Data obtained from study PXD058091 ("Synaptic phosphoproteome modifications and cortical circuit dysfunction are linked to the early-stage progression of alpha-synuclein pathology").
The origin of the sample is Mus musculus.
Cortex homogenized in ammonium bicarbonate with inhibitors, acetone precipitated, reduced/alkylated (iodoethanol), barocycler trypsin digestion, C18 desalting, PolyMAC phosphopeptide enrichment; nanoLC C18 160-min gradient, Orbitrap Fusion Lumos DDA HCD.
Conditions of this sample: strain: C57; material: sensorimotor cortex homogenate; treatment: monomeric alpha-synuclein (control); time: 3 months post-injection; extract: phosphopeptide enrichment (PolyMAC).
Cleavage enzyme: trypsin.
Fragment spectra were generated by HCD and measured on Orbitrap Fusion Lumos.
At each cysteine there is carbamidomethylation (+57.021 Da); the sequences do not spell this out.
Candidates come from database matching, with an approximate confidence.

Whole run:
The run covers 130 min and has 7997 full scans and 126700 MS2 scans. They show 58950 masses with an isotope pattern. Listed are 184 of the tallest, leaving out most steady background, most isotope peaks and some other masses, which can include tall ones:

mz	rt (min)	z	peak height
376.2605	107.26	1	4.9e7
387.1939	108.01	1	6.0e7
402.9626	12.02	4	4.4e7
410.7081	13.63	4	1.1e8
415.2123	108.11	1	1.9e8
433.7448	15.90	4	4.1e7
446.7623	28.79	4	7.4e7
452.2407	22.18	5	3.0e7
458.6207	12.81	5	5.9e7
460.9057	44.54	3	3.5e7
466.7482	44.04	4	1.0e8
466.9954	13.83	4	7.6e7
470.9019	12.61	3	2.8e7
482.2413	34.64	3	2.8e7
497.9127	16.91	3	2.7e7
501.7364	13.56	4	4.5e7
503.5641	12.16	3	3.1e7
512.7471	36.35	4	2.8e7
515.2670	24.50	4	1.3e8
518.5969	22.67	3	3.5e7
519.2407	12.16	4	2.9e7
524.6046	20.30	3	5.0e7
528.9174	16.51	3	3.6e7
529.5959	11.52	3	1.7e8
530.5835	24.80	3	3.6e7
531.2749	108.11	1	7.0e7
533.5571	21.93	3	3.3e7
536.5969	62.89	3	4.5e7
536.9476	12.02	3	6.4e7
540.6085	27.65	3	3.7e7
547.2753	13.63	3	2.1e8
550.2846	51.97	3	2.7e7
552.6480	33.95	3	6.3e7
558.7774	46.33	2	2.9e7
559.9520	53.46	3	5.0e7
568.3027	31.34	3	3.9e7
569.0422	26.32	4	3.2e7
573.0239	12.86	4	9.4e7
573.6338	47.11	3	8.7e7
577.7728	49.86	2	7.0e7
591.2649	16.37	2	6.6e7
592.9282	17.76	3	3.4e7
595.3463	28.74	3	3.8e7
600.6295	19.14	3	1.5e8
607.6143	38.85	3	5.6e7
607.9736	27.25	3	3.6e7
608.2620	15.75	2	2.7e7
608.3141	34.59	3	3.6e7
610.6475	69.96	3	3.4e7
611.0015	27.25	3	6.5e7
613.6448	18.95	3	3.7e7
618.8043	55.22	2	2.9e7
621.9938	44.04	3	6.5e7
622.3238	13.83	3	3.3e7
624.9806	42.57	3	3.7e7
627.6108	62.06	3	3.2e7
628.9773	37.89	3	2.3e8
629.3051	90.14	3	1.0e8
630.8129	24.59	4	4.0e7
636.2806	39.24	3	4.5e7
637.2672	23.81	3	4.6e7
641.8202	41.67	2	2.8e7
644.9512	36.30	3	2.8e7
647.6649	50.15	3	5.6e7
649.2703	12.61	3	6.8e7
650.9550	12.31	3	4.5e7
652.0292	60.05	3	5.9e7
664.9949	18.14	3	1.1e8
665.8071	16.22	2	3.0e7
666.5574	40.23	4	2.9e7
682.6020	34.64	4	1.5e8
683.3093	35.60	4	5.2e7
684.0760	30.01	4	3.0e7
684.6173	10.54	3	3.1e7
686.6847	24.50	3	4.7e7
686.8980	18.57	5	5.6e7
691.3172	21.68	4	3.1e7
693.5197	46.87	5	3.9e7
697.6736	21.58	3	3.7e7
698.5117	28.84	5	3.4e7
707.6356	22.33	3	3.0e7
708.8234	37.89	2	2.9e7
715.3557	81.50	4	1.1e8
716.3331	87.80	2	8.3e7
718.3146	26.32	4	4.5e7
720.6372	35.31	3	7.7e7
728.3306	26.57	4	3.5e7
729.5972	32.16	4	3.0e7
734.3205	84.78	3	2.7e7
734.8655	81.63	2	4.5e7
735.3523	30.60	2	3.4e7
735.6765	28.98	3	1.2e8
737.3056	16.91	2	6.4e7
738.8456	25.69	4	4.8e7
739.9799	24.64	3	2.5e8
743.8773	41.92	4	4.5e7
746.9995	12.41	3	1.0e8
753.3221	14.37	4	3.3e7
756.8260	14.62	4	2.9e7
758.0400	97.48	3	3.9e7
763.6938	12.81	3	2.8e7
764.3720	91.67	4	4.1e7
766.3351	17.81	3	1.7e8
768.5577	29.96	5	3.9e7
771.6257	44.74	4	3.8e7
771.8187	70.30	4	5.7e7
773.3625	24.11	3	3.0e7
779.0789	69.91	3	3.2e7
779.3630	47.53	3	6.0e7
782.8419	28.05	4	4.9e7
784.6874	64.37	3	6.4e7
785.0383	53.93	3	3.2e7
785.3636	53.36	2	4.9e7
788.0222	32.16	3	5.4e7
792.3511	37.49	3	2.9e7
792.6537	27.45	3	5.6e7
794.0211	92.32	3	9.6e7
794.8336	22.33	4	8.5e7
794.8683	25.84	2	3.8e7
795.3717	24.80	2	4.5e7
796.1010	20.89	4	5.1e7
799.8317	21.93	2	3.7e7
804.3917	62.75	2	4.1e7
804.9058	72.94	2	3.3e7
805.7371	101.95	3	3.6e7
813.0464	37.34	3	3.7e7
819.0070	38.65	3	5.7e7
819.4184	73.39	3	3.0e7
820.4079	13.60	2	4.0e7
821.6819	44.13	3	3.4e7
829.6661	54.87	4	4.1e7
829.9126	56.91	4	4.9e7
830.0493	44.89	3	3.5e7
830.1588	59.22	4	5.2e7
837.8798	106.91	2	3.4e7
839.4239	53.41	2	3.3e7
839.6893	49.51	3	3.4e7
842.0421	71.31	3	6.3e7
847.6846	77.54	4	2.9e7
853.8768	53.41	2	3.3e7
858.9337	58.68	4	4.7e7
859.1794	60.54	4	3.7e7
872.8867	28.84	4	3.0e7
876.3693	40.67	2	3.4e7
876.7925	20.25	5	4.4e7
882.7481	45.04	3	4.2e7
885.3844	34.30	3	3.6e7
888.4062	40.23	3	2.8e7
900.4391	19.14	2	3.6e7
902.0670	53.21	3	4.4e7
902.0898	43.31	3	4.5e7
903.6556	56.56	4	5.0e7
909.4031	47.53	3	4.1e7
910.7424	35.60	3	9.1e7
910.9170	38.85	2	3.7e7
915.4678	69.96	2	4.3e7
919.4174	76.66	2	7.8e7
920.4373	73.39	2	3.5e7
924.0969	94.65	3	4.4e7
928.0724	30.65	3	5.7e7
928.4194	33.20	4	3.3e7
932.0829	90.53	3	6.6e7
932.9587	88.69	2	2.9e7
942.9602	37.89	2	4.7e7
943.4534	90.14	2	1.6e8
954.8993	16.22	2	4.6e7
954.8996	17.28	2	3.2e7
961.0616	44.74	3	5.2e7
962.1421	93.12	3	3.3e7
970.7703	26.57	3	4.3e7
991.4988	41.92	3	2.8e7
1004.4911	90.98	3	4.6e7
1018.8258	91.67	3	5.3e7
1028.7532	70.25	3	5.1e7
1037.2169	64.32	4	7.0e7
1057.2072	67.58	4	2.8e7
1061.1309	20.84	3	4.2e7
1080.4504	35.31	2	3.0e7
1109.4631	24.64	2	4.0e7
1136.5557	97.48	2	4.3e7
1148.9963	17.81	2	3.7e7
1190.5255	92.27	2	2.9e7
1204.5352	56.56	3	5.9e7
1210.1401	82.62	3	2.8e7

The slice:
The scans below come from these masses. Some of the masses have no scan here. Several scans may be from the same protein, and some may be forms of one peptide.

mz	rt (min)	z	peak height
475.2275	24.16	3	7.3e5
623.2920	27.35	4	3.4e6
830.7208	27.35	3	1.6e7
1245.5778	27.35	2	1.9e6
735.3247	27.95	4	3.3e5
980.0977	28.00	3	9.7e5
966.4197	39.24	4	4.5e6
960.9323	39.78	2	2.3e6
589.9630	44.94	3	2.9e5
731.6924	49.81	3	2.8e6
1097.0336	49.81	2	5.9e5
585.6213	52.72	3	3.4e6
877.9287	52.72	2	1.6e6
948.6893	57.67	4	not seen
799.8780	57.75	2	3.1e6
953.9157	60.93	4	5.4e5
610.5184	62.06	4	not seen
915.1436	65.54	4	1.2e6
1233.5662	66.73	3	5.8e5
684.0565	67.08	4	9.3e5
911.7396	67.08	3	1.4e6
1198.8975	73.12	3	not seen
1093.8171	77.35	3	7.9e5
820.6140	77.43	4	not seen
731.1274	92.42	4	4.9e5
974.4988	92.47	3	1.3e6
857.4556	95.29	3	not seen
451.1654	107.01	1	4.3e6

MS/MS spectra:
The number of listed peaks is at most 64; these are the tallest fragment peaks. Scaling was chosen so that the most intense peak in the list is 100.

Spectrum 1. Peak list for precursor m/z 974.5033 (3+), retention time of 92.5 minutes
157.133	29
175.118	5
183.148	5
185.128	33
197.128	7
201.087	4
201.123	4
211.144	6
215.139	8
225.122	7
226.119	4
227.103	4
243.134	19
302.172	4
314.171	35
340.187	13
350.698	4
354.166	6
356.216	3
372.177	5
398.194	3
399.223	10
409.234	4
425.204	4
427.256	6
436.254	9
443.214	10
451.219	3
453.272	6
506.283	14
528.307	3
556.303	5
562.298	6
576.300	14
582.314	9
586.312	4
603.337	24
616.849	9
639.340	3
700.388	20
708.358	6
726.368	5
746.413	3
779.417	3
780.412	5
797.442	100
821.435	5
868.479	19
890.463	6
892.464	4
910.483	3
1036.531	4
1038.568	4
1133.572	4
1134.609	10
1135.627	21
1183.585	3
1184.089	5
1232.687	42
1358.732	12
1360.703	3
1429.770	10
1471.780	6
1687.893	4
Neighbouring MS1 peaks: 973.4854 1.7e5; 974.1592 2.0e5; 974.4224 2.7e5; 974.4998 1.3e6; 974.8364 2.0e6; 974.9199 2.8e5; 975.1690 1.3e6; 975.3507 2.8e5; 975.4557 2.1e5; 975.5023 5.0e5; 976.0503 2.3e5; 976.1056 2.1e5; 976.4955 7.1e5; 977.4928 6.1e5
Assignments: 797.442 [y7], 1232.687 [y12], 314.171 [b3], 185.128 [b2], 157.133 [a2], 603.337 [y5], 1135.627 [y11], 700.388 [y6], 868.479 [y8], 243.134 [internal-LE], 506.283 [y4], 340.187 [internal-LEP], 1358.732 [y14-H3PO4], 1134.609 [y23-H3PO4^2], 1429.770 [y15-H3PO4], 399.223 [y7^2], 616.849 [y12^2], 582.314 [internal-PLELE], 436.254 [internal-PPGLA], 215.139 [internal-LE-CO], 225.122 [internal-LE-H2O], 427.256 [b4], 211.144 [internal-PL], 453.272 [internal-LEPL], 354.166 [internal-ELE-H2O], 175.118 [y1], 556.303 [b5], 780.412 [y7-NH3], 372.177 [internal-ELE], 1184.089 [y23^2+i], 183.148 [internal-PL-CO], 586.312 [y5-NH3], 350.698 [y6^2], 227.103 [internal-EP], 201.123 [internal-SL], 409.234 [y3], 302.172 [y5^2], 356.216 [internal-LEL], 1183.585 [y23^2]
Sequence: ALELEPLELEGSLAGS(+79.97)PPGLAPPPPPHR - 99%
Protein: Proline-rich protein 7 (Prr7, Q3V0I2)

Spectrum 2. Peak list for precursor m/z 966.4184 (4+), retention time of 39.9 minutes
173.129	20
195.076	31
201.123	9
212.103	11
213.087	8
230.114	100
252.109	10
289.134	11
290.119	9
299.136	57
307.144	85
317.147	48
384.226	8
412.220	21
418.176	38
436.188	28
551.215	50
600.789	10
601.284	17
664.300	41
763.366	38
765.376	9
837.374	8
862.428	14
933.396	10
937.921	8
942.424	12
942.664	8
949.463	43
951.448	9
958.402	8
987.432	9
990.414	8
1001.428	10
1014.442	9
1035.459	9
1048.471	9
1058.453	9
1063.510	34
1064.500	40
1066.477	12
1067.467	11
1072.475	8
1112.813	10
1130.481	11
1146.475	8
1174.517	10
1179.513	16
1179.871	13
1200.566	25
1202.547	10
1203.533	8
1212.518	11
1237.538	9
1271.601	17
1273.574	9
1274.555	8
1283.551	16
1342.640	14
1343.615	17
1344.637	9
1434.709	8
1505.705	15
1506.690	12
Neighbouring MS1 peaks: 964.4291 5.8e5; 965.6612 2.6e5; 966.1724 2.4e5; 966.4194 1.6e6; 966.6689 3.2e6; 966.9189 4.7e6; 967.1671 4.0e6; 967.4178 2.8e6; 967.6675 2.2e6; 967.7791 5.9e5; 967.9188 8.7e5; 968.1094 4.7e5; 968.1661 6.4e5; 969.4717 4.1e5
Assignments: 230.114 [b2], 307.144 [y2], 299.136 [b3-H2O], 551.215 [y4], 317.147 [b3], 949.463 [y8], 664.300 [y5], 418.176 [y3-H2O], 763.366 [y6], 1063.510 [y9], 436.188 [y3], 1200.566 [y10], 412.220 [b4-H2O], 173.129 [internal-SI-CO], 1271.601 [y11], 1505.705 [y13], 1342.640 [y12], 862.428 [y7], 289.134 [y2-H2O], 212.103 [b2-H2O], 1202.547 [b10], 252.109 [internal-NH], 600.789 [y10^2], 201.123 [internal-SI], 1048.471 [b9-NH3], 290.119 [y2-NH3], 951.448 [b8], 1203.533 [y21-H3PO4^2], 937.921 [y16-H2O^2], 213.087 [b2-NH3]
Sequence: TQSIYDDKNHRES(+79.97)NSNQCVYAAHNSVVIDECK via the M+1 peak - 90%
Protein: Excitatory amino acid transporter 2 (Slc1a2, P43006)

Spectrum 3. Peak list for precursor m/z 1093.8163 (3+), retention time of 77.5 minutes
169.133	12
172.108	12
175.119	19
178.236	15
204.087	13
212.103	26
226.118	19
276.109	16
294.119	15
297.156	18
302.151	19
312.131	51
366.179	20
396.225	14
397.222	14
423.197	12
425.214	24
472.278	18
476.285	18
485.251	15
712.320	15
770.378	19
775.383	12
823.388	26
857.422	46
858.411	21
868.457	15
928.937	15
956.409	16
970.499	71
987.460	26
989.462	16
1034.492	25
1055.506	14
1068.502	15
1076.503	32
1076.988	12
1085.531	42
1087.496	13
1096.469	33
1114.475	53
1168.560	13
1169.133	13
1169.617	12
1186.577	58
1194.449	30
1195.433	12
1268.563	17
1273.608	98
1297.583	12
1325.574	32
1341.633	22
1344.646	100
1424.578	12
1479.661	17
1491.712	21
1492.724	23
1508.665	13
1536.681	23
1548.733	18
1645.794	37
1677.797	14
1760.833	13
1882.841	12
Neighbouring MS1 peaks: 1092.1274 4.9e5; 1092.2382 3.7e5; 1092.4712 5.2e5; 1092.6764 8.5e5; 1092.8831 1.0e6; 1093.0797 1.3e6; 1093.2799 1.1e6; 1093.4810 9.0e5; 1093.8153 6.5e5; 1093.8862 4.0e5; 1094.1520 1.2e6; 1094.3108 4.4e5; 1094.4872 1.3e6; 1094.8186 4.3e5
Assignments: 1344.646 [y12], 1273.608 [y11], 970.499 [y8], 1186.577 [y10], 1114.475 [b12-H3PO4], 857.422 [y7], 1085.531 [y9], 1645.794 [y15], 1325.574 [b15-H3PO4], 1194.449 [b12-H2O], 212.103 [internal-PGG], 823.388 [y15^2], 1034.492 [y21^2], 1492.724 [y13+i], 1536.681 [b18-H3PO4], 1491.712 [y13], 366.179 [internal-PGGPG], 175.119 [y1], 302.151 [internal-PGF], 770.378 [y6], 1548.733 [y14], 476.285 [y4], 1268.563 [b14-H3PO4], 1479.661 [b17-H3PO4], 956.409 [b10-H3PO4], 928.937 [y18^2], 1068.502 [y9-NH3], 1168.560 [y10-H2O], 1195.433 [b12-NH3], 423.197 [internal-PGGPGG]
Sequence: GSSEAS(+79.97)PSRDASPGGPGGPGFASTDISMYTLSR - 70% or GSS(+79.97)EASPSRDASPGGPGGPGFASTDISMYTLSR - 15% or GS(+79.97)SEASPSRDASPGGPGGPGFASTDISMYTLSR - 5%
Protein: Voltage-dependent calcium channel gamma-8 subunit (Cacng8, Q8VHW2)

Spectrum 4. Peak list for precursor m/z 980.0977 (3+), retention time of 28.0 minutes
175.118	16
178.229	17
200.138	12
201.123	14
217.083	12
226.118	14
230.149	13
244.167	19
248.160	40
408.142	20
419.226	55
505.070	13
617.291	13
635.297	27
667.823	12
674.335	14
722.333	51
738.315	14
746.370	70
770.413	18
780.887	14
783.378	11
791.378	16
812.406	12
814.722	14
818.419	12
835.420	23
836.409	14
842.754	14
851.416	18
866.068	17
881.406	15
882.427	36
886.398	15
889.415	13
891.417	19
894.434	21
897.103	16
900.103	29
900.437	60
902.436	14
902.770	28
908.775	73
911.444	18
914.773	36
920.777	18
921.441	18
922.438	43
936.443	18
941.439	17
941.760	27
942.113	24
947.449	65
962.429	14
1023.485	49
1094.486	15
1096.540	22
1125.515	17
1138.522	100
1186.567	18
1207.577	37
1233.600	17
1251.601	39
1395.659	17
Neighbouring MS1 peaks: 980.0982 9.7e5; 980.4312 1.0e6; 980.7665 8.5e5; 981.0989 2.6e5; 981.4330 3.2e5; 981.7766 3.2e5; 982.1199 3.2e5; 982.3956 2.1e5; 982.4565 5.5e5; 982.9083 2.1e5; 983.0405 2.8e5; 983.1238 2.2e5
Assignments: 1138.522 [y11], 746.370 [y15^2], 947.449 [precursor-H3PO4^3], 419.226 [y4], 722.333 [y7], 1023.485 [y10], 922.438 [y9], 248.160 [y2], 635.297 [y6], 835.420 [y8], 1186.567 [y24-H3PO4^2], 911.444 [b9-H3PO4], 738.315 [b7], 780.887 [y16-H3PO4^2], 226.118 [internal-PGA], 201.123 [b2], 617.291 [y6-H2O], 230.149 [y2-H2O]
Sequence: LSTS(+79.97)PATRDEAAS(+79.97)PGAKDTSLSSEGNTK - 80% or LST(+79.97)SPATRDEAAS(+79.97)PGAKDTSLSSEGNTK - 10%
Protein: Transcription factor 20 (Tcf20, Q9EPQ8)

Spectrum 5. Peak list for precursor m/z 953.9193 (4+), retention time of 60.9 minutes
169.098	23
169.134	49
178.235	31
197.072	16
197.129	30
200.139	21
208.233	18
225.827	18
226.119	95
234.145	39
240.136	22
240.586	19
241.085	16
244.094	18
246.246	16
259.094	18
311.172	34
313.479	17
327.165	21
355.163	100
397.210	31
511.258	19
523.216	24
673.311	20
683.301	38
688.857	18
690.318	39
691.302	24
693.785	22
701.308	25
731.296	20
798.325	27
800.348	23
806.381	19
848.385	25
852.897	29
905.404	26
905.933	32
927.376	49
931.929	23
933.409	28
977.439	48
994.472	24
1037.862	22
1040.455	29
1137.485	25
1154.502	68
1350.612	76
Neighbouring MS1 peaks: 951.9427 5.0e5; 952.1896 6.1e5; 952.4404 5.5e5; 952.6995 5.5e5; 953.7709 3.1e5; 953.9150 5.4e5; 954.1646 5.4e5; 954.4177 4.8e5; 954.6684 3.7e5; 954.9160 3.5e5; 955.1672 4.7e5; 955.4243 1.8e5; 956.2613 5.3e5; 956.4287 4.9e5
Assignments: 355.163 [internal-PQE], 1350.612 [y12], 1154.502 [y10], 927.376 [y8], 977.439 [b9-H3PO4], 234.145 [y2], 690.318 [b6-H3PO4], 683.301 [y6], 311.172 [internal-PVN], 397.210 [y3], 852.897 [y15^2], 1040.455 [y9], 798.325 [y7], 848.385 [b8-H3PO4], 1137.485 [y10-NH3], 731.296 [b12^2], 511.258 [y4]
Sequence: RYVSS(+79.97)DGTEKEEVTMQGMPQEPVNIEDGDNYSK - 45% or RYVS(+79.97)SDGTEKEEVTMQGMPQEPVNIEDGDNYSK - 40%
Protein: Ankyrin-2 (Ank2, Q8C8R3)

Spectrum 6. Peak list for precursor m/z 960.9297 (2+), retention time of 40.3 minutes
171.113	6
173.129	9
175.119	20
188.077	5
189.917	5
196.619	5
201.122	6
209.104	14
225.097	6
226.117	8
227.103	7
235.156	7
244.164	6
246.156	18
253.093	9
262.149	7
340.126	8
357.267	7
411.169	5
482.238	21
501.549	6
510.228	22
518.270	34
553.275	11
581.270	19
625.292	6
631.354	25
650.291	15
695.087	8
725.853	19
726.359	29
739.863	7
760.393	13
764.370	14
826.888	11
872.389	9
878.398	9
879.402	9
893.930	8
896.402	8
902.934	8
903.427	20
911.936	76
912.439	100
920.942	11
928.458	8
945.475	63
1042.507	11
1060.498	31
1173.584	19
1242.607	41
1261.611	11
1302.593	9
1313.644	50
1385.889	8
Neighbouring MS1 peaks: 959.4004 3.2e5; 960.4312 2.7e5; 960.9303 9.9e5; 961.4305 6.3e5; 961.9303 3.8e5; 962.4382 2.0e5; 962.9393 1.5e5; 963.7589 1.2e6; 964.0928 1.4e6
Assignments: 912.439 [precursor-H3PO4^2+i], 911.936 [precursor-H3PO4^2], 945.475 [y9], 1313.644 [y13-H3PO4], 1242.607 [y12-H3PO4], 518.270 [y5], 1060.498 [y10], 726.359 [y14-H3PO4^2+i], 631.354 [y6], 510.228 [b5], 482.238 [a5], 175.119 [y1], 725.853 [y14-H3PO4^2], 1173.584 [y11], 581.270 [b6], 650.291 [b7-H3PO4], 209.104 [internal-HA], 760.393 [y7], 553.275 [a6], 1042.507 [y10-H2O], 826.888 [y16-H3PO4^2], 253.093 [internal-DH], 879.402 [b9-H3PO4+i], 173.129 [internal-LS-CO], 878.398 [b9-H3PO4], 928.458 [y9-NH3], 340.126 [internal-SDH], 262.149 [y2], 201.122 [internal-LS], 171.113 [b2], 225.097 [internal-DH-CO]
Sequence: GLSDHAS(+79.97)LDGQELGAQSR - 99%
Protein: SH3 domain-binding protein 5-like (Sh3bp5l, Q99LH9)

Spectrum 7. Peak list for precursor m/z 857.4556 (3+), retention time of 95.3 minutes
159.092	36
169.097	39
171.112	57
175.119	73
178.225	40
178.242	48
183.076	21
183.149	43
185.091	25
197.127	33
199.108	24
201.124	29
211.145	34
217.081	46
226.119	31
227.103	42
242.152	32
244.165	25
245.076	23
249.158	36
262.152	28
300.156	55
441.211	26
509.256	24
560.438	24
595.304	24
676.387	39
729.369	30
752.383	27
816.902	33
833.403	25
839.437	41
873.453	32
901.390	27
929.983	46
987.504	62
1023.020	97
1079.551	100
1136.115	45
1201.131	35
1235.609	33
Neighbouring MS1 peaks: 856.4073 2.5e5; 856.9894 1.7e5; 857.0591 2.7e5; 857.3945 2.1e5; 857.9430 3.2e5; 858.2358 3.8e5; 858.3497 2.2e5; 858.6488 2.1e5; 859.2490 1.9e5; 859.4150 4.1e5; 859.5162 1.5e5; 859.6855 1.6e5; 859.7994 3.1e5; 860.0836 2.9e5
Assignments: 1079.551 [y19^2], 1023.020 [y18^2], 175.119 [y1], 987.504 [y17^2], 171.112 [b2], 300.156 [b3], 929.983 [y16^2], 1136.115 [y20^2], 816.902 [y14^2], 873.453 [y15^2], 752.383 [y13^2]
Sequence: AVEILADIIQ(+0.98)NSTLGEAEIERER - 70% or AVEILADIIQN(+0.98)STLGEAEIERER - 20%
Protein: Mitochondrial-processing peptidase subunit beta (Pmpcb, Q9CXT8)

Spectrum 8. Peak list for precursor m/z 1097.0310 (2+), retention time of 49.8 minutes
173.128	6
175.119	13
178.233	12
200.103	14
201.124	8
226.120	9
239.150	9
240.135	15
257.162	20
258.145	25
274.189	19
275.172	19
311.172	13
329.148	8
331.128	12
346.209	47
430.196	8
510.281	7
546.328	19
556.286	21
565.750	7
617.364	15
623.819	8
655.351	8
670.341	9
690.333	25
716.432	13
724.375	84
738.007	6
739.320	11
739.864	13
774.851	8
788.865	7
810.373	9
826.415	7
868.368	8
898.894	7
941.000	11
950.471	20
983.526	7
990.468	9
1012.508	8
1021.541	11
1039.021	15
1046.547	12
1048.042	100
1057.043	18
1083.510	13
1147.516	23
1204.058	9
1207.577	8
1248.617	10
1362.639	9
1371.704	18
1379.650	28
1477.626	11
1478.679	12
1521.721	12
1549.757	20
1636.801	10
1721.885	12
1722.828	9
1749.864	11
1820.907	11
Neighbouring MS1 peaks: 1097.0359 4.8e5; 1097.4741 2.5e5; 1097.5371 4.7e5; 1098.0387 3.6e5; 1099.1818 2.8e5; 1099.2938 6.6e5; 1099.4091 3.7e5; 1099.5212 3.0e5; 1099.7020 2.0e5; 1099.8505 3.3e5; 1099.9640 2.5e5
Assignments: 1048.042 [precursor-H3PO4^2], 724.375 [b7-H3PO4], 346.209 [y3], 1379.650 [b14-H3PO4], 690.333 [b14-H3PO4^2], 258.145 [y2-NH3], 1147.516 [b10], 556.286 [b5], 1549.757 [b16-H3PO4], 950.471 [b9-H3PO4], 257.162 [y2-H2O], 546.328 [y5], 275.172 [y2], 1371.704 [y14], 617.364 [y6], 200.103 [internal-AQ], 716.432 [y7], 739.864 [b15-H3PO4^2], 1046.547 [y11], 331.128 [internal-GSAD], 739.320 [b14^2], 1477.626 [b14], 1820.907 [b19-H3PO4], 941.000 [y19-H3PO4^2], 1749.864 [b18-H3PO4], 1636.801 [b17-H3PO4], 655.351 [b6], 329.148 [b3], 201.124 [internal-SI], 565.750 [b10-NH3^2], 788.865 [b15^2], 173.128 [internal-SI-CO]
Sequence: VDNARVS(+79.97)PEVGSADVASIAQK - 99%
Protein: WASH complex subunit 2 (Washc2, Q6PGL7)

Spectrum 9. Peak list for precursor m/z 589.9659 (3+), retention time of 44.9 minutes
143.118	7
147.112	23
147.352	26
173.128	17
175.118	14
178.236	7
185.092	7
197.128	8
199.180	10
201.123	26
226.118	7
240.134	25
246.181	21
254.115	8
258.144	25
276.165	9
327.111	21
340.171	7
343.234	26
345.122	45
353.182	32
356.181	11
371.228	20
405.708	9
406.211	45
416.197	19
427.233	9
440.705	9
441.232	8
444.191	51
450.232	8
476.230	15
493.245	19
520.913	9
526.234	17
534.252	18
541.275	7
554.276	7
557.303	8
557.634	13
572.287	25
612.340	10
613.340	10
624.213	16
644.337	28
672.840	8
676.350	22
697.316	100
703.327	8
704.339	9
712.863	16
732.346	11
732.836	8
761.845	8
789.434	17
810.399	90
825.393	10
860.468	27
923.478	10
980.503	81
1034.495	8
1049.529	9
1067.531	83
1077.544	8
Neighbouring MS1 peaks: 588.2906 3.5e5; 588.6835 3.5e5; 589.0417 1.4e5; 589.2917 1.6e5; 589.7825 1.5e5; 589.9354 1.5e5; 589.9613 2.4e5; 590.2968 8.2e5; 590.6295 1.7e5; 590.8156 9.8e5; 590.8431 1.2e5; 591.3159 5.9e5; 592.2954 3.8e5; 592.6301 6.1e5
Assignments: 860.468 [y8], 572.287 [y5-NH3], 147.112 [y1], 676.350 [y6], 246.181 [y2], 789.434 [y7], 526.234 [b5-H3PO4], 624.213 [b5], 712.863 [b14-H3PO4^2], 476.230 [y4], 557.634 [precursor-H3PO4^3+i], 356.181 [b7-H3PO4^2], 704.339 [b13^2], 761.845 [b14^2], 441.232 [b9-H3PO4^2], 557.303 [precursor-H3PO4^3], 340.171 [b3-H3PO4]
Sequence: RNS(+79.97)ADKGVALSLDDVK - 90%
Protein: Acid-sensing ion channel 1 (Asic1, Q6NXK8)
Likely interfering peptide: ISGLIYEETR [z=2] - 175.118 [y1], 201.123 [b2], 258.144 [b3], 276.165 [y2], 371.228 [b4], 534.252 [y4], 697.316 [y5], 810.399 [y6], 923.478 [y7], 980.503 [y8], 1067.531 [y9]

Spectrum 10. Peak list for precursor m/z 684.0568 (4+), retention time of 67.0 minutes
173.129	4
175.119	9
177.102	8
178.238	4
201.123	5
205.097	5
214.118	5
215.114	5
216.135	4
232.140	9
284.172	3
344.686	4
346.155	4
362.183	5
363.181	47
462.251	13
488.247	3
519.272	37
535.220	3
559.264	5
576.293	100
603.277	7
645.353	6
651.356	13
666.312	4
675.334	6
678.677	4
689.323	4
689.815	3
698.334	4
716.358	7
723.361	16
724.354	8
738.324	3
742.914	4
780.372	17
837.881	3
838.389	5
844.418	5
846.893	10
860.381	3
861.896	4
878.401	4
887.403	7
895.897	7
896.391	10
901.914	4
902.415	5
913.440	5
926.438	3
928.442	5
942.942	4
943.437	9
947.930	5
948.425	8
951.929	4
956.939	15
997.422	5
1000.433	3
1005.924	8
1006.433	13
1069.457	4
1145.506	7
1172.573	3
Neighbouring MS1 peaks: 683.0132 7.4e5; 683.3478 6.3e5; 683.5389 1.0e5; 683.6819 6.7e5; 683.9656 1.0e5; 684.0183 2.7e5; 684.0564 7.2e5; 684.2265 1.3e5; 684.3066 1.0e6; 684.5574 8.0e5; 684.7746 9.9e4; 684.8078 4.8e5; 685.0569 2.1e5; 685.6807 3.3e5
Assignments: 576.293 [y6], 363.181 [y3], 519.272 [y5], 780.372 [y8], 723.361 [y7], 956.939 [b18-H3PO4^2], 1006.433 [b18^2+i], 462.251 [y4], 846.893 [b16-H3PO4^2], 896.391 [b16^2+i], 232.140 [y2], 943.437 [y9], 175.119 [y1], 177.102 [internal-GF-CO], 1005.924 [b18^2], 895.897 [b16^2], 716.358 [b7], 603.277 [b6], 1145.506 [y11], 997.422 [b18-NH3^2], 205.097 [internal-GF], 913.440 [b9-H3PO4], 214.118 [internal-GGV], 201.123 [internal-IS], 844.418 [b8], 215.114 [y2-NH3], 362.183 [y7^2], 559.264 [y6-NH3], 689.323 [b13-H3PO4^2], 346.155 [y3-NH3], 173.129 [internal-IS-CO], 216.135 [internal-SK], 698.334 [y13^2], 861.896 [y16^2], 1000.433 [y18-H2O^2], 689.815 [y13-NH3^2], 488.247 [b5]
Sequence: ASSKNDLQS(+79.97)PTEHISDYGFGGVMGR - 98%
Protein: SLIT-ROBO Rho GTPase-activating protein 3 (Srgap3, Q812A2)

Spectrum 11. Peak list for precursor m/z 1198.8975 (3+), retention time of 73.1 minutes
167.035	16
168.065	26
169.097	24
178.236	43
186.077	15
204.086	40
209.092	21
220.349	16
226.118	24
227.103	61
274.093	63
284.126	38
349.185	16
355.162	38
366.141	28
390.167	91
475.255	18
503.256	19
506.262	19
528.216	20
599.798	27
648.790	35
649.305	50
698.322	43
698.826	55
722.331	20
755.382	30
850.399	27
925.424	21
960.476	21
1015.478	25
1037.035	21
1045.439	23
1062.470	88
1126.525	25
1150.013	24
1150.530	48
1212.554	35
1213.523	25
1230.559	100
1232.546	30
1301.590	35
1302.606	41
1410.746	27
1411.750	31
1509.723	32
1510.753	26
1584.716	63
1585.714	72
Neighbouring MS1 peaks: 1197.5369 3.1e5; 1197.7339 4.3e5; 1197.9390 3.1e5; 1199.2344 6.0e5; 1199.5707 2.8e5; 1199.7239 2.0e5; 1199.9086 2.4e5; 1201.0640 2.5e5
Assignments: 1230.559 [y12], 390.167 [internal-PEY], 1062.470 [y10], 1585.714 [y16+i], 1584.716 [y16], 698.826 [b13^2+i], 698.322 [b13^2], 355.162 [internal-PADA], 284.126 [internal-PAD], 1212.554 [y12-H2O], 648.790 [b12^2], 1301.590 [y13], 1411.750 [b14-H3PO4+i], 1410.746 [b14-H3PO4], 599.798 [b12-H3PO4^2], 850.399 [y8], 1213.523 [y12-NH3], 1045.439 [y10-NH3], 528.216 [b10^2], 722.331 [y7], 506.262 [y5]
Sequence: SLHTAS(+79.97)PSHGIQVLPEYLPADAPAPDQTDSSGQK - 45% or S(+79.97)LHTASPSHGIQVLPEYLPADAPAPDQTDSSGQK - 35% or SLHT(+79.97)ASPSHGIQVLPEYLPADAPAPDQTDSSGQK - 5%
Protein: Membrane-associated guanylate kinase, WW and PDZ domain-containing protein 1 (Magi1, Q6RHR9)

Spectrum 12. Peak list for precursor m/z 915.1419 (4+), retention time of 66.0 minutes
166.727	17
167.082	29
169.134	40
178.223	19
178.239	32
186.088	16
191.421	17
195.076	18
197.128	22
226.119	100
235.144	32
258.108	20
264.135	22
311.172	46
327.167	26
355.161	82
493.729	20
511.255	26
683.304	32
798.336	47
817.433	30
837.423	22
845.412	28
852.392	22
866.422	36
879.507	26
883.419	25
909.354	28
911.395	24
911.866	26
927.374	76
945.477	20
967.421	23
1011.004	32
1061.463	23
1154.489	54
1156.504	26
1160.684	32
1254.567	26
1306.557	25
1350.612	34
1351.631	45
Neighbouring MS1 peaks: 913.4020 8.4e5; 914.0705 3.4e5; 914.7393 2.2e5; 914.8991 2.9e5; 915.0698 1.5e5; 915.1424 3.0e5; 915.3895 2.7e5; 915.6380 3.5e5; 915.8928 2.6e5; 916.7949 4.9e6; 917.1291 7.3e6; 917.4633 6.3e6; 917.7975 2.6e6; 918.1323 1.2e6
Assignments: 355.161 [internal-PQE], 927.374 [y8], 1154.489 [y10], 798.336 [y7], 311.172 [internal-PVN], 1350.612 [y12], 235.144 [a2], 683.304 [y6], 909.354 [y8-H2O], 511.255 [y4]
Sequence: YVS(+79.97)SDGTEKEEVTMQGMPQEPVNIEDGDNYSK via the M+1 peak - 20% or YVSS(+79.97)DGTEKEEVTMQGMPQEPVNIEDGDNYSK via the M+1 peak - 20% or YVSSDGT(+79.97)EKEEVTMQGMPQEPVNIEDGDNYSK via the M+1 peak - 10% or YVSSDGTEKEEVT(+79.97)MQGMPQEPVNIEDGDNYSK via the M+1 peak - 5%
Protein: Ankyrin-2 (Ank2, Q8C8R3), if the peptide is right

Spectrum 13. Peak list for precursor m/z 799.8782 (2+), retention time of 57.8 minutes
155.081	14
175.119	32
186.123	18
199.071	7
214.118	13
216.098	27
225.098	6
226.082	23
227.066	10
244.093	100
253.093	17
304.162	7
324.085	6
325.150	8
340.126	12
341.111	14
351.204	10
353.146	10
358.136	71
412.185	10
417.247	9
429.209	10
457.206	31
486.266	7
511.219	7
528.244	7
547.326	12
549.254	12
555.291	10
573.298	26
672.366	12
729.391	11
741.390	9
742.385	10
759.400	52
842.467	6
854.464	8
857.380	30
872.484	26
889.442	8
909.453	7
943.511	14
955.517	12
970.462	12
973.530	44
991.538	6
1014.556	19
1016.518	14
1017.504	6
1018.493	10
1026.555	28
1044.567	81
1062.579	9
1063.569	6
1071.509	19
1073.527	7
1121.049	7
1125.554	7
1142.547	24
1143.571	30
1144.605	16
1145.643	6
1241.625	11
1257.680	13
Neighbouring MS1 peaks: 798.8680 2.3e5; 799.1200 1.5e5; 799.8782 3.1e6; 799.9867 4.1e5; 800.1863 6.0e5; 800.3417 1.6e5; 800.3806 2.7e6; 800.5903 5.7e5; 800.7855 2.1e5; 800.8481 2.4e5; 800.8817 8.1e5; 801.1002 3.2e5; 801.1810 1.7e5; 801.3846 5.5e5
Assignments: 244.093 [b2], 1044.567 [y10-H3PO4], 358.136 [b3], 759.400 [y7-H3PO4], 973.530 [y9-H3PO4], 175.119 [y1], 457.206 [b4], 857.380 [y7], 216.098 [a2], 872.484 [y8-H3PO4], 573.298 [y5-H3PO4], 1142.547 [y10], 226.082 [b2-H2O], 1071.509 [y9], 186.123 [internal-NV-CO], 341.111 [b3-NH3], 214.118 [internal-NV], 1257.680 [y12-H3PO4], 970.462 [y8], 672.366 [y6-H3PO4], 340.126 [b3-H2O], 1241.625 [y11], 429.209 [a4], 227.066 [b2-NH3], 417.247 [y3], 486.266 [y4-H3PO4], 304.162 [y2], 528.244 [b5], 511.219 [b5-NH3]
Sequence: NENVATLSVSS(+79.97)LER - 85% or NENVATLSVS(+79.97)SLER - 15%
Protein: Adhesion G protein-coupled receptor B1 (Adgrb1, Q3UHD1)

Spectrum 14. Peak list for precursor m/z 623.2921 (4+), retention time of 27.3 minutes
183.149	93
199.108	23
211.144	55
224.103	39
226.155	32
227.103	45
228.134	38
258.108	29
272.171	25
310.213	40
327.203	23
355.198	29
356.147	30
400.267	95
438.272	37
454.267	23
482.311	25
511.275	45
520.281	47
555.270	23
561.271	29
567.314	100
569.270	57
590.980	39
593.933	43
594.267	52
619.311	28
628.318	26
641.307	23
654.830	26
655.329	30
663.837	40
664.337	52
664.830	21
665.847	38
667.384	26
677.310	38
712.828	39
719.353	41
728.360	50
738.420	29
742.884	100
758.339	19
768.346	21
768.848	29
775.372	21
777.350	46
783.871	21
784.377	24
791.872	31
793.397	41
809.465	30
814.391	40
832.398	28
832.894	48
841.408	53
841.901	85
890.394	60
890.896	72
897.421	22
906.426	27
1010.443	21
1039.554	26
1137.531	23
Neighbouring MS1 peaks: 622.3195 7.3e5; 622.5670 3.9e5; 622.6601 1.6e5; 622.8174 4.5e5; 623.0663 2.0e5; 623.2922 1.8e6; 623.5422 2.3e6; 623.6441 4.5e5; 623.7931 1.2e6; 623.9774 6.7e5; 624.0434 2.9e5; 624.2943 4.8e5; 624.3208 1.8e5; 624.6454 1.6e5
Assignments: 567.314 [internal-PIVQE], 400.267 [y3], 890.896 [y15^2+i], 890.394 [y15^2], 569.270 [y9^2], 841.408 [y15-H3PO4^2], 594.267 [y15^3+i], 664.337 [y12-H3PO4^2+i], 728.360 [y13-H3PO4^2], 520.281 [y9-H3PO4^2], 777.350 [y13^2], 593.933 [y15^3], 663.837 [y12-H3PO4^2], 310.213 [internal-PIV], 712.828 [y12^2], 224.103 [b3-H2O], 677.310 [y11^2], 438.272 [internal-PIVQ], 356.147 [internal-EPE], 355.198 [b4], 768.848 [y13-H2O^2+i], 628.318 [y11-H3PO4^2], 1039.554 [y9-H3PO4], 454.267 [b5], 327.203 [a4], 768.346 [y13-H2O^2]
Sequence: GSPIVQEPEEASEPKEESS(+79.97)PRK - 75% or GSPIVQEPEEASEPKEES(+79.97)SPRK - 15%
Protein: Ankyrin-2 (Ank2, Q8C8R3)

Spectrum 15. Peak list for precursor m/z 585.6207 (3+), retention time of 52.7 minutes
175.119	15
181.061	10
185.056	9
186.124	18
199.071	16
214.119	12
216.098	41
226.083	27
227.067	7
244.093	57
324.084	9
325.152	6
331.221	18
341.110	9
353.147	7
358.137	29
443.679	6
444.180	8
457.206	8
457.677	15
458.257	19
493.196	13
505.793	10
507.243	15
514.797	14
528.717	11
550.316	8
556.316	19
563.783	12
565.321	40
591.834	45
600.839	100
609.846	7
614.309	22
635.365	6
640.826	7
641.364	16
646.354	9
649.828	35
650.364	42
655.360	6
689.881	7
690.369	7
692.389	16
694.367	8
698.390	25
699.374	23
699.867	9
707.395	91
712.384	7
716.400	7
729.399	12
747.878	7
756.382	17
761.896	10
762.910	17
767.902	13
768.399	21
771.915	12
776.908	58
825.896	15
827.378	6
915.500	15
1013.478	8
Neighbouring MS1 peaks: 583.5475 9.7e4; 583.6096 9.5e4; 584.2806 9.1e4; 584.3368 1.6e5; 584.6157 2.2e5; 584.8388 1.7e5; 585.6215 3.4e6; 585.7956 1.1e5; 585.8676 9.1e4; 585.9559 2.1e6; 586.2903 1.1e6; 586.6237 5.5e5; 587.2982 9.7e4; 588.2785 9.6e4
Assignments: 600.839 [y11-H3PO4^2], 707.395 [y13-H3PO4^2], 244.093 [b2], 216.098 [a2], 565.321 [y10-H3PO4^2], 649.828 [y11^2], 358.137 [b3], 226.083 [b2-H2O], 614.309 [y10^2], 458.257 [y8-H3PO4^2], 556.316 [y4-NH3], 331.221 [y2], 186.124 [internal-NV-CO], 756.382 [y13^2], 507.243 [y8^2], 175.119 [y1], 915.500 [y8-H3PO4], 514.797 [y9-H3PO4^2], 771.915 [y14-H3PO4^2], 214.119 [internal-NV], 729.399 [y6-H3PO4], 563.783 [y9^2], 341.110 [b3-NH3], 1013.478 [y8], 457.206 [b4], 227.067 [b2-NH3], 747.878 [y13-NH3^2], 640.826 [y11-H2O^2], 827.378 [y6]
Sequence: NENVATLSVSS(+79.97)LERR - 45% or NENVATLSVS(+79.97)SLERR - 40% or NENVATLS(+79.97)VSSLERR - 10%
Protein: Adhesion G protein-coupled receptor B1 (Adgrb1, Q3UHD1)

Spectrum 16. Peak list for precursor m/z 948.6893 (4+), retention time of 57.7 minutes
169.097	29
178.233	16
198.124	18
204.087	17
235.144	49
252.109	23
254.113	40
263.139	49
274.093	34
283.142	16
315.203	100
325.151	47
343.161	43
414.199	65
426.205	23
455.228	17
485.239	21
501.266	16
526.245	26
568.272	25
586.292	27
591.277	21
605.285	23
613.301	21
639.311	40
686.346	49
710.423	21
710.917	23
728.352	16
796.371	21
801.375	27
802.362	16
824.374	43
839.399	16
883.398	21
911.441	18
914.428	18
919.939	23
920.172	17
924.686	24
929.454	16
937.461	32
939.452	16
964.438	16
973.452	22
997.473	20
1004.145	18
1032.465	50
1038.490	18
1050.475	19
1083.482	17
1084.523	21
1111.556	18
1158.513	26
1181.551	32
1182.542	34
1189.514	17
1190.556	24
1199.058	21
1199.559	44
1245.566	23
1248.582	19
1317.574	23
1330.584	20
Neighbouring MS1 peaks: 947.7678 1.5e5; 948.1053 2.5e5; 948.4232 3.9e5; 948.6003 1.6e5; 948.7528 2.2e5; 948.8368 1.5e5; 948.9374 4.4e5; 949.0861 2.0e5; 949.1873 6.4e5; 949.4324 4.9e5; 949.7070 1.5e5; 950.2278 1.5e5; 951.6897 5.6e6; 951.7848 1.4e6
Assignments: 315.203 [y3], 686.346 [y7], 235.144 [a2], 263.139 [b2], 1199.559 [y13-H2O], 824.374 [b6], 937.461 [b7], 801.375 [y8], 568.272 [b9-NH3^2], 426.205 [b3], 1038.490 [b8], 501.266 [y5]
Sequence: VYYFNHITNASQWERPS(+79.97)GGSTVGGSSKN(+0.98)GQGEPAK - 75%
Protein: Peptidyl-prolyl cis-trans isomerase NIMA-interacting 1 (Pin1, Q9QUR7), if the peptide is right

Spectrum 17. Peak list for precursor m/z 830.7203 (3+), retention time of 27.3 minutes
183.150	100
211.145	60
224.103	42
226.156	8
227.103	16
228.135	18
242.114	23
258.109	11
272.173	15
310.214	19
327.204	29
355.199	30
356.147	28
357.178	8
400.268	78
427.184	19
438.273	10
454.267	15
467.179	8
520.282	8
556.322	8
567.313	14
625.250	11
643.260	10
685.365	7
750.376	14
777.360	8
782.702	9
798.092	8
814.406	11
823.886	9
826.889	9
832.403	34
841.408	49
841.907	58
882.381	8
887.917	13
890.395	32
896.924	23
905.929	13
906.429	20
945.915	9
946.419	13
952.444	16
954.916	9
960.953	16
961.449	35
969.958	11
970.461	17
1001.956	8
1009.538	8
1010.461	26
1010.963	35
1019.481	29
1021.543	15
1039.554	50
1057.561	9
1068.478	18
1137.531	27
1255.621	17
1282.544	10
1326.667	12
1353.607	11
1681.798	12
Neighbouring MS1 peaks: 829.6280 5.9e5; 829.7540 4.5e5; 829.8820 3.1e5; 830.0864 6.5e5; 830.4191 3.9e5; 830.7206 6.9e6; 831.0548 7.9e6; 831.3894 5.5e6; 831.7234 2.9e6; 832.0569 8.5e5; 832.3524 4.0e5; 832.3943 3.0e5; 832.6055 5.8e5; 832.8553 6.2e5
Assignments: 183.150 [internal-PI-CO], 400.268 [y3], 211.145 [internal-PI], 841.907 [y15-H3PO4^2+i], 1039.554 [y9-H3PO4], 841.408 [y15-H3PO4^2], 224.103 [b3-H2O], 890.395 [y15^2], 355.199 [b4], 327.204 [a4], 1019.481 [y18-H3PO4^2], 356.147 [internal-EPE], 242.114 [b3], 906.429 [y16-H3PO4^2+i], 310.214 [internal-PIV], 427.184 [internal-PEEA], 228.135 [internal-VQ], 1068.478 [y18^2], 1255.621 [y11-H3PO4], 970.461 [y17-H3PO4^2+i], 227.103 [internal-EP], 454.267 [b5], 567.313 [internal-PIVQE], 905.929 [y16-H3PO4^2], 946.419 [y16-H2O^2+i], 1681.798 [y15-H3PO4], 1326.667 [y12-H3PO4], 814.406 [y7-H3PO4], 258.109 [internal-QE], 969.958 [y17-H3PO4^2], 1353.607 [b13], 643.260 [internal-PEEASE], 438.273 [internal-PIVQ], 782.702 [y20^3], 945.915 [y16-H2O^2], 954.916 [y16^2], 357.178 [internal-VQE], 556.322 [y5-H3PO4], 520.282 [y9-H3PO4^2], 226.156 [internal-PK], 685.365 [y6-H3PO4]
Sequence: GSPIVQEPEEASEPKEESS(+79.97)PRK - 95% or GSPIVQEPEEASEPKEES(+79.97)SPRK - 5%
Protein: Ankyrin-2 (Ank2, Q8C8R3)

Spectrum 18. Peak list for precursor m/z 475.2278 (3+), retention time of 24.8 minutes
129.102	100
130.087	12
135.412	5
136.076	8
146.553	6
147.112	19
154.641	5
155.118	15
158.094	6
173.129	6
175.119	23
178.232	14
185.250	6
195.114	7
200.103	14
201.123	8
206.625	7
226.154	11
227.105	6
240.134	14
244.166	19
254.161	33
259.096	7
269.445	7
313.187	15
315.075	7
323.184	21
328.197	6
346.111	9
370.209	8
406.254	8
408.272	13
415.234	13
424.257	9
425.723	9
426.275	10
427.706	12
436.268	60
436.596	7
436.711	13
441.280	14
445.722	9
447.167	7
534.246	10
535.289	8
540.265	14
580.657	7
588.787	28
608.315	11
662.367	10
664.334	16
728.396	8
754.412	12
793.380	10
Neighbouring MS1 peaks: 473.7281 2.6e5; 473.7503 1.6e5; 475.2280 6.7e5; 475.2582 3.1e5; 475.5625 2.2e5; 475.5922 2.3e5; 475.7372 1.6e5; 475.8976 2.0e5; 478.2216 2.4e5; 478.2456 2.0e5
Assignments: 129.102 [y1-H2O], 436.268 [b4-H3PO4], 254.161 [b2], 323.184 [b3-H3PO4], 147.112 [y1], 664.334 [y5], 436.711 [y7-H2O^2], 130.087 [y1-NH3], 793.380 [y6], 534.246 [b4], 662.367 [b6-H3PO4], 445.722 [y7^2], 535.289 [y4], 406.254 [y3], 195.114 [y3-NH3^2]
Sequence: RPS(+79.97)LPEEEKMK - 99%
Protein: Adhesion G protein-coupled receptor B1 (Adgrb1, Q3UHD1)

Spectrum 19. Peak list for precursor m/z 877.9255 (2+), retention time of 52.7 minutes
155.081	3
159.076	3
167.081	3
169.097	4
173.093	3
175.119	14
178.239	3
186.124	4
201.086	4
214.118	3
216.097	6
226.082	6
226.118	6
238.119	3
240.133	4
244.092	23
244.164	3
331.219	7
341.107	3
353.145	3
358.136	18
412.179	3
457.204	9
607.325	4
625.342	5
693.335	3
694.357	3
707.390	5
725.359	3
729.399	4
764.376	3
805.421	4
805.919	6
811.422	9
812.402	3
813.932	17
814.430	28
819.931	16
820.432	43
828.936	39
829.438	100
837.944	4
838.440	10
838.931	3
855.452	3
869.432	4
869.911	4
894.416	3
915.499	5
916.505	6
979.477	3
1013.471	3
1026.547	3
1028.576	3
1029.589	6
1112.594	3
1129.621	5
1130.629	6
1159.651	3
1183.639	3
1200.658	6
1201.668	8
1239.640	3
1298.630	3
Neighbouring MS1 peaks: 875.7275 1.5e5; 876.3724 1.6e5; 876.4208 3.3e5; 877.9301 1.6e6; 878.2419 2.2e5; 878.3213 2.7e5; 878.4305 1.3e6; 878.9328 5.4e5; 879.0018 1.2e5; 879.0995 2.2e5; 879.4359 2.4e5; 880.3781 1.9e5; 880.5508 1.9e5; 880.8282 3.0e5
Assignments: 828.936 [precursor-H3PO4^2], 244.092 [b2], 358.136 [b3], 175.119 [y1], 457.204 [b4], 1201.668 [y11-H3PO4+i], 331.219 [y2], 1200.658 [y11-H3PO4], 1130.629 [y10-H3PO4+i], 216.097 [a2], 226.082 [b2-H2O], 1129.621 [y10-H3PO4], 707.390 [y13-H3PO4^2], 915.499 [y8-H3PO4], 729.399 [y6-H3PO4], 1028.576 [y9-H3PO4], 1298.630 [y11], 341.107 [b3-NH3], 1013.471 [y8]
Sequence: NENVATLSVSS(+79.97)LERR - 50% or NENVATLSVS(+79.97)SLERR - 40% or NENVATLS(+79.97)VSSLERR - 10%
Protein: Adhesion G protein-coupled receptor B1 (Adgrb1, Q3UHD1)

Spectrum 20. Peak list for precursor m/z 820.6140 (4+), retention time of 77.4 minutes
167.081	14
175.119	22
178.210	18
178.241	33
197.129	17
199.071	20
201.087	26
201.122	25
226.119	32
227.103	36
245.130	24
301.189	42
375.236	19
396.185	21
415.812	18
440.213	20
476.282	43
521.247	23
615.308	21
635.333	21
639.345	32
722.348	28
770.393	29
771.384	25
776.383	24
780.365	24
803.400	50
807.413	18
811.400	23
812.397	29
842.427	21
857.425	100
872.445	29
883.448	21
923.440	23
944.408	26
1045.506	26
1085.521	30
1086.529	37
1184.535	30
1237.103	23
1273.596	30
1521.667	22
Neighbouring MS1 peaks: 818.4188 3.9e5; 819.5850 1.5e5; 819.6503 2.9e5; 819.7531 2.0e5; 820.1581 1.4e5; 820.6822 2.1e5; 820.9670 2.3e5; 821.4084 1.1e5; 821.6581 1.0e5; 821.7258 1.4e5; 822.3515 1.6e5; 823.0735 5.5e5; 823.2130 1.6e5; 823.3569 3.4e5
Assignments: 857.425 [y7], 476.282 [y4], 1086.529 [y9+i], 639.345 [y5], 1085.521 [y9], 1273.596 [y11], 770.393 [y6], 175.119 [y1], 375.236 [y3]
Sequence: GSSEAS(+79.97)PSRDASPGGPGGPGFASTDISMYTLSR - 40% or GSSEASPSRDAS(+79.97)PGGPGGPGFASTDISMYTLSR - 15% or GSS(+79.97)EASPSRDASPGGPGGPGFASTDISMYTLSR - 15% or GS(+79.97)SEASPSRDASPGGPGGPGFASTDISMYTLSR - 15%
Protein: Voltage-dependent calcium channel gamma-8 subunit (Cacng8, Q8VHW2)

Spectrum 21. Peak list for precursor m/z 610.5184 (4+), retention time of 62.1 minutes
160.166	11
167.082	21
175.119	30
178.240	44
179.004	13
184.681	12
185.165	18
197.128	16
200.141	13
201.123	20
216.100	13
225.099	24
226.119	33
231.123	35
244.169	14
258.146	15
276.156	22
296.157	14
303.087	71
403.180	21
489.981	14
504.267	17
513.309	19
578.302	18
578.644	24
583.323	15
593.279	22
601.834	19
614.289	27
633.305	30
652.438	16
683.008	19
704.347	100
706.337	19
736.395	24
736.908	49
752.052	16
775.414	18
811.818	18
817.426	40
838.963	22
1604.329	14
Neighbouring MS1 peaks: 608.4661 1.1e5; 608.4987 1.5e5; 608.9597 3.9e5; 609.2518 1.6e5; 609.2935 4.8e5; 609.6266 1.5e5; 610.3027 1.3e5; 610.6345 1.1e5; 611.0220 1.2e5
Assignments: 704.347 [y6], 817.426 [y7], 633.305 [y5], 225.099 [b2], 276.156 [y2], 811.818 [b14^2], 504.267 [y4], 258.146 [y2-H2O]
Sequence: HSS(+79.97)LGDHKS(+79.97)LEAEALAEDIEK - 80% or HS(+79.97)S(+79.97)LGDHKSLEAEALAEDIEK - 5% or HS(+79.97)SLGDHKS(+79.97)LEAEALAEDIEK - 5%
Protein: SLIT-ROBO Rho GTPase-activating protein 3 (Srgap3, Q812A2)

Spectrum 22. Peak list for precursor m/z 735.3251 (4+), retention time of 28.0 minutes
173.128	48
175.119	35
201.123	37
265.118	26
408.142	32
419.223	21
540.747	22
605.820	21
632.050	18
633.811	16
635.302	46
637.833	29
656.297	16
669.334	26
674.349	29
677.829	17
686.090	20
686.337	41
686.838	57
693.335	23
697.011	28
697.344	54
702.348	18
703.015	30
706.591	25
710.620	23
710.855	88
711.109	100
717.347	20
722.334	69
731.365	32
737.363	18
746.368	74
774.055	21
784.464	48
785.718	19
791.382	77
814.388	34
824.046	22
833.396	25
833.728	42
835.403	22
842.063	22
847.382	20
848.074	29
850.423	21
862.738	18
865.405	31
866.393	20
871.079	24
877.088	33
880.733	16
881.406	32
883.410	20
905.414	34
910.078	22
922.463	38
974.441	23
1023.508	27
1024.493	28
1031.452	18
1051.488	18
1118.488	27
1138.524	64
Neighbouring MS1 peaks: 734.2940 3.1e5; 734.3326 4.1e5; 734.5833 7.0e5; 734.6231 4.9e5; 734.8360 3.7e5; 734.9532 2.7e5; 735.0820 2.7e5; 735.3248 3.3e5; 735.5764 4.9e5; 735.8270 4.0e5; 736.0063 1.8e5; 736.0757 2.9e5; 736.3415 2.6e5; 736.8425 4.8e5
Assignments: 746.368 [y15^2], 722.334 [y7], 1138.524 [y11], 173.128 [a2], 635.302 [y6], 922.463 [y9], 201.123 [b2], 905.414 [y9-NH3], 1023.508 [y10], 669.334 [y13^2], 824.046 [y24^3], 835.403 [y8], 419.223 [y4], 737.363 [y15-H2O^2], 633.811 [y12^2]
Sequence: LSTS(+79.97)PATRDEAAS(+79.97)PGAKDTSLSSEGNTK - 60% or LSTS(+79.97)PAT(+79.97)RDEAASPGAKDTSLSSEGNTK - 5% or LST(+79.97)S(+79.97)PATRDEAASPGAKDTSLSSEGNTK - 5% or LSTSPAT(+79.97)RDEAAS(+79.97)PGAKDTSLSSEGNTK - 5%
Protein: Transcription factor 20 (Tcf20, Q9EPQ8), if the peptide is right

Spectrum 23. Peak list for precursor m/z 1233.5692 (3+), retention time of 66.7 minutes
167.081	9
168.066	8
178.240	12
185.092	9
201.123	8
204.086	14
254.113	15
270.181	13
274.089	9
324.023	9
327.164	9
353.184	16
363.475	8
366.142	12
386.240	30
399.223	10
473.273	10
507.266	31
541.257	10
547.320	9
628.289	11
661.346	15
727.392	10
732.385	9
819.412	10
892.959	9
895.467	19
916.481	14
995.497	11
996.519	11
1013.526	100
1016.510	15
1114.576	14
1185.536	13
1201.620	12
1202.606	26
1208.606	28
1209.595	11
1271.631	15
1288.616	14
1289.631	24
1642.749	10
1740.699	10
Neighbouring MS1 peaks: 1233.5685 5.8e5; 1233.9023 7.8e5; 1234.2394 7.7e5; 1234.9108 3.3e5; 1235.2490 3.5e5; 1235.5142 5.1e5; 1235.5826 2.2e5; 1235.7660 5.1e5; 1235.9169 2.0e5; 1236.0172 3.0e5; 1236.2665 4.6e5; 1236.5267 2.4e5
Assignments: 1013.526 [y11], 507.266 [y11^2], 386.240 [y4], 353.184 [internal-PPSA], 661.346 [y7], 916.481 [y10], 1114.576 [y12], 270.181 [b3], 1201.620 [y13], 399.223 [internal-GIVE], 473.273 [y5], 819.412 [y9], 185.092 [internal-PS], 732.385 [y8], 327.164 [internal-AAPS], 167.081 [internal-PS-H2O], 201.123 [y2-NH3]
Sequence: VGIVEPSSATSGDSDDAAPSSSSILS(+79.97)STPPSASTSPAAK - 15% or VGIVEPSSATSGDSDDAAPSSSS(+79.97)ILSSTPPSASTSPAAK - 10% or VGIVEPS(+79.97)SATSGDSDDAAPSSSSILSSTPPSASTSPAAK - 10% or VGIVEPSSATSGDSDDAAPSSS(+79.97)SILSSTPPSASTSPAAK - 10%
Protein: Phosphofurin acidic cluster sorting protein 2 (Pacs2, Q3V3Q7), if the peptide is right

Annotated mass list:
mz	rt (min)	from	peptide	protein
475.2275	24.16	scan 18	RPS(+79.97)LPEEEKMK	Adgrb1
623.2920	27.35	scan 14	GSPIVQEPEEASEPKEESS(+79.97)PRK (site uncertain)	Ank2
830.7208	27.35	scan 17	GSPIVQEPEEASEPKEESS(+79.97)PRK (site uncertain)	Ank2
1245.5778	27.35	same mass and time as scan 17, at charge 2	GSPIVQEPEEASEPKEESS(+79.97)PRK (site uncertain)	Ank2
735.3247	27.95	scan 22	LSTS(+79.97)PATRDEAAS(+79.97)PGAKDTSLSSEGNTK (uncertain)	Tcf20, if the peptide is right
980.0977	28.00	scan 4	LSTS(+79.97)PATRDEAAS(+79.97)PGAKDTSLSSEGNTK (site uncertain)	Tcf20
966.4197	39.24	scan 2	TQSIYDDKNHRES(+79.97)NSNQCVYAAHNSVVIDECK via the M+1 peak	Slc1a2
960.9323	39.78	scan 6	GLSDHAS(+79.97)LDGQELGAQSR	Sh3bp5l
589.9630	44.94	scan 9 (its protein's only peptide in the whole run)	RNS(+79.97)ADKGVALSLDDVK	Asic1 (rests on one peptide)
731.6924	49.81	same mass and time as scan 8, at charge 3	VDNARVS(+79.97)PEVGSADVASIAQK	Washc2
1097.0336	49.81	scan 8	VDNARVS(+79.97)PEVGSADVASIAQK	Washc2
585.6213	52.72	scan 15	NENVATLSVSS(+79.97)LERR (site uncertain)	Adgrb1
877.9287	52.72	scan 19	NENVATLSVSS(+79.97)LERR (site uncertain)	Adgrb1
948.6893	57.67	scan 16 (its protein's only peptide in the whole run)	VYYFNHITNASQWERPS(+79.97)GGSTVGGSSKN(+0.98)GQGEPAK (uncertain)	Pin1, if the peptide is right (rests on one peptide)
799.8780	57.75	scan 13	NENVATLSVSS(+79.97)LER (site uncertain)	Adgrb1
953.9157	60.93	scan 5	RYVSS(+79.97)DGTEKEEVTMQGMPQEPVNIEDGDNYSK (site uncertain)	Ank2
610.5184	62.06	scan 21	HSS(+79.97)LGDHKS(+79.97)LEAEALAEDIEK (site uncertain)	Srgap3
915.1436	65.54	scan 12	YVS(+79.97)SDGTEKEEVTMQGMPQEPVNIEDGDNYSK via the M+1 peak (only a guess)	Ank2, if the peptide is right
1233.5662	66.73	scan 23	VGIVEPSSATSGDSDDAAPSSSSILS(+79.97)STPPSASTSPAAK (only a guess)	Pacs2, if the peptide is right
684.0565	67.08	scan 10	ASSKNDLQS(+79.97)PTEHISDYGFGGVMGR	Srgap3
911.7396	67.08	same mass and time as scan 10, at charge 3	ASSKNDLQS(+79.97)PTEHISDYGFGGVMGR	Srgap3
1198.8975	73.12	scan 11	SLHTAS(+79.97)PSHGIQVLPEYLPADAPAPDQTDSSGQK (site uncertain)	Magi1
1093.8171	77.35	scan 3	GSSEAS(+79.97)PSRDASPGGPGGPGFASTDISMYTLSR (site uncertain)	Cacng8
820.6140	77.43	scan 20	GSSEAS(+79.97)PSRDASPGGPGGPGFASTDISMYTLSR (site uncertain)	Cacng8
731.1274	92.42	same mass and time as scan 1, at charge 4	ALELEPLELEGSLAGS(+79.97)PPGLAPPPPPHR	Prr7
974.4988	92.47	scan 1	ALELEPLELEGSLAGS(+79.97)PPGLAPPPPPHR	Prr7
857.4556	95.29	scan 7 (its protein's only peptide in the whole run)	AVEILADIIQ(+0.98)NSTLGEAEIERER (site uncertain)	Pmpcb (rests on one peptide)
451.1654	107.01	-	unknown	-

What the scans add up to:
- Scans 5, 14 and 17: 2 peptides of Ankyrin-2 (Ank2, Q8C8R3). These scans cover residues 3763-3784 and 3847-3879 of its 3898 residues. Scan 12 may belong here too.
- Scans 10 and 21: 2 peptides of SLIT-ROBO Rho GTPase-activating protein 3 (Srgap3, Q812A2). These scans cover residues 829-853 and 946-966 of its 1099 residues.
- Scans 13, 15, 18 and 19: 3 peptides of Adhesion G protein-coupled receptor B1 (Adgrb1, Q3UHD1). These scans cover residues 1255-1265 and 1457-1471 of its 1582 residues.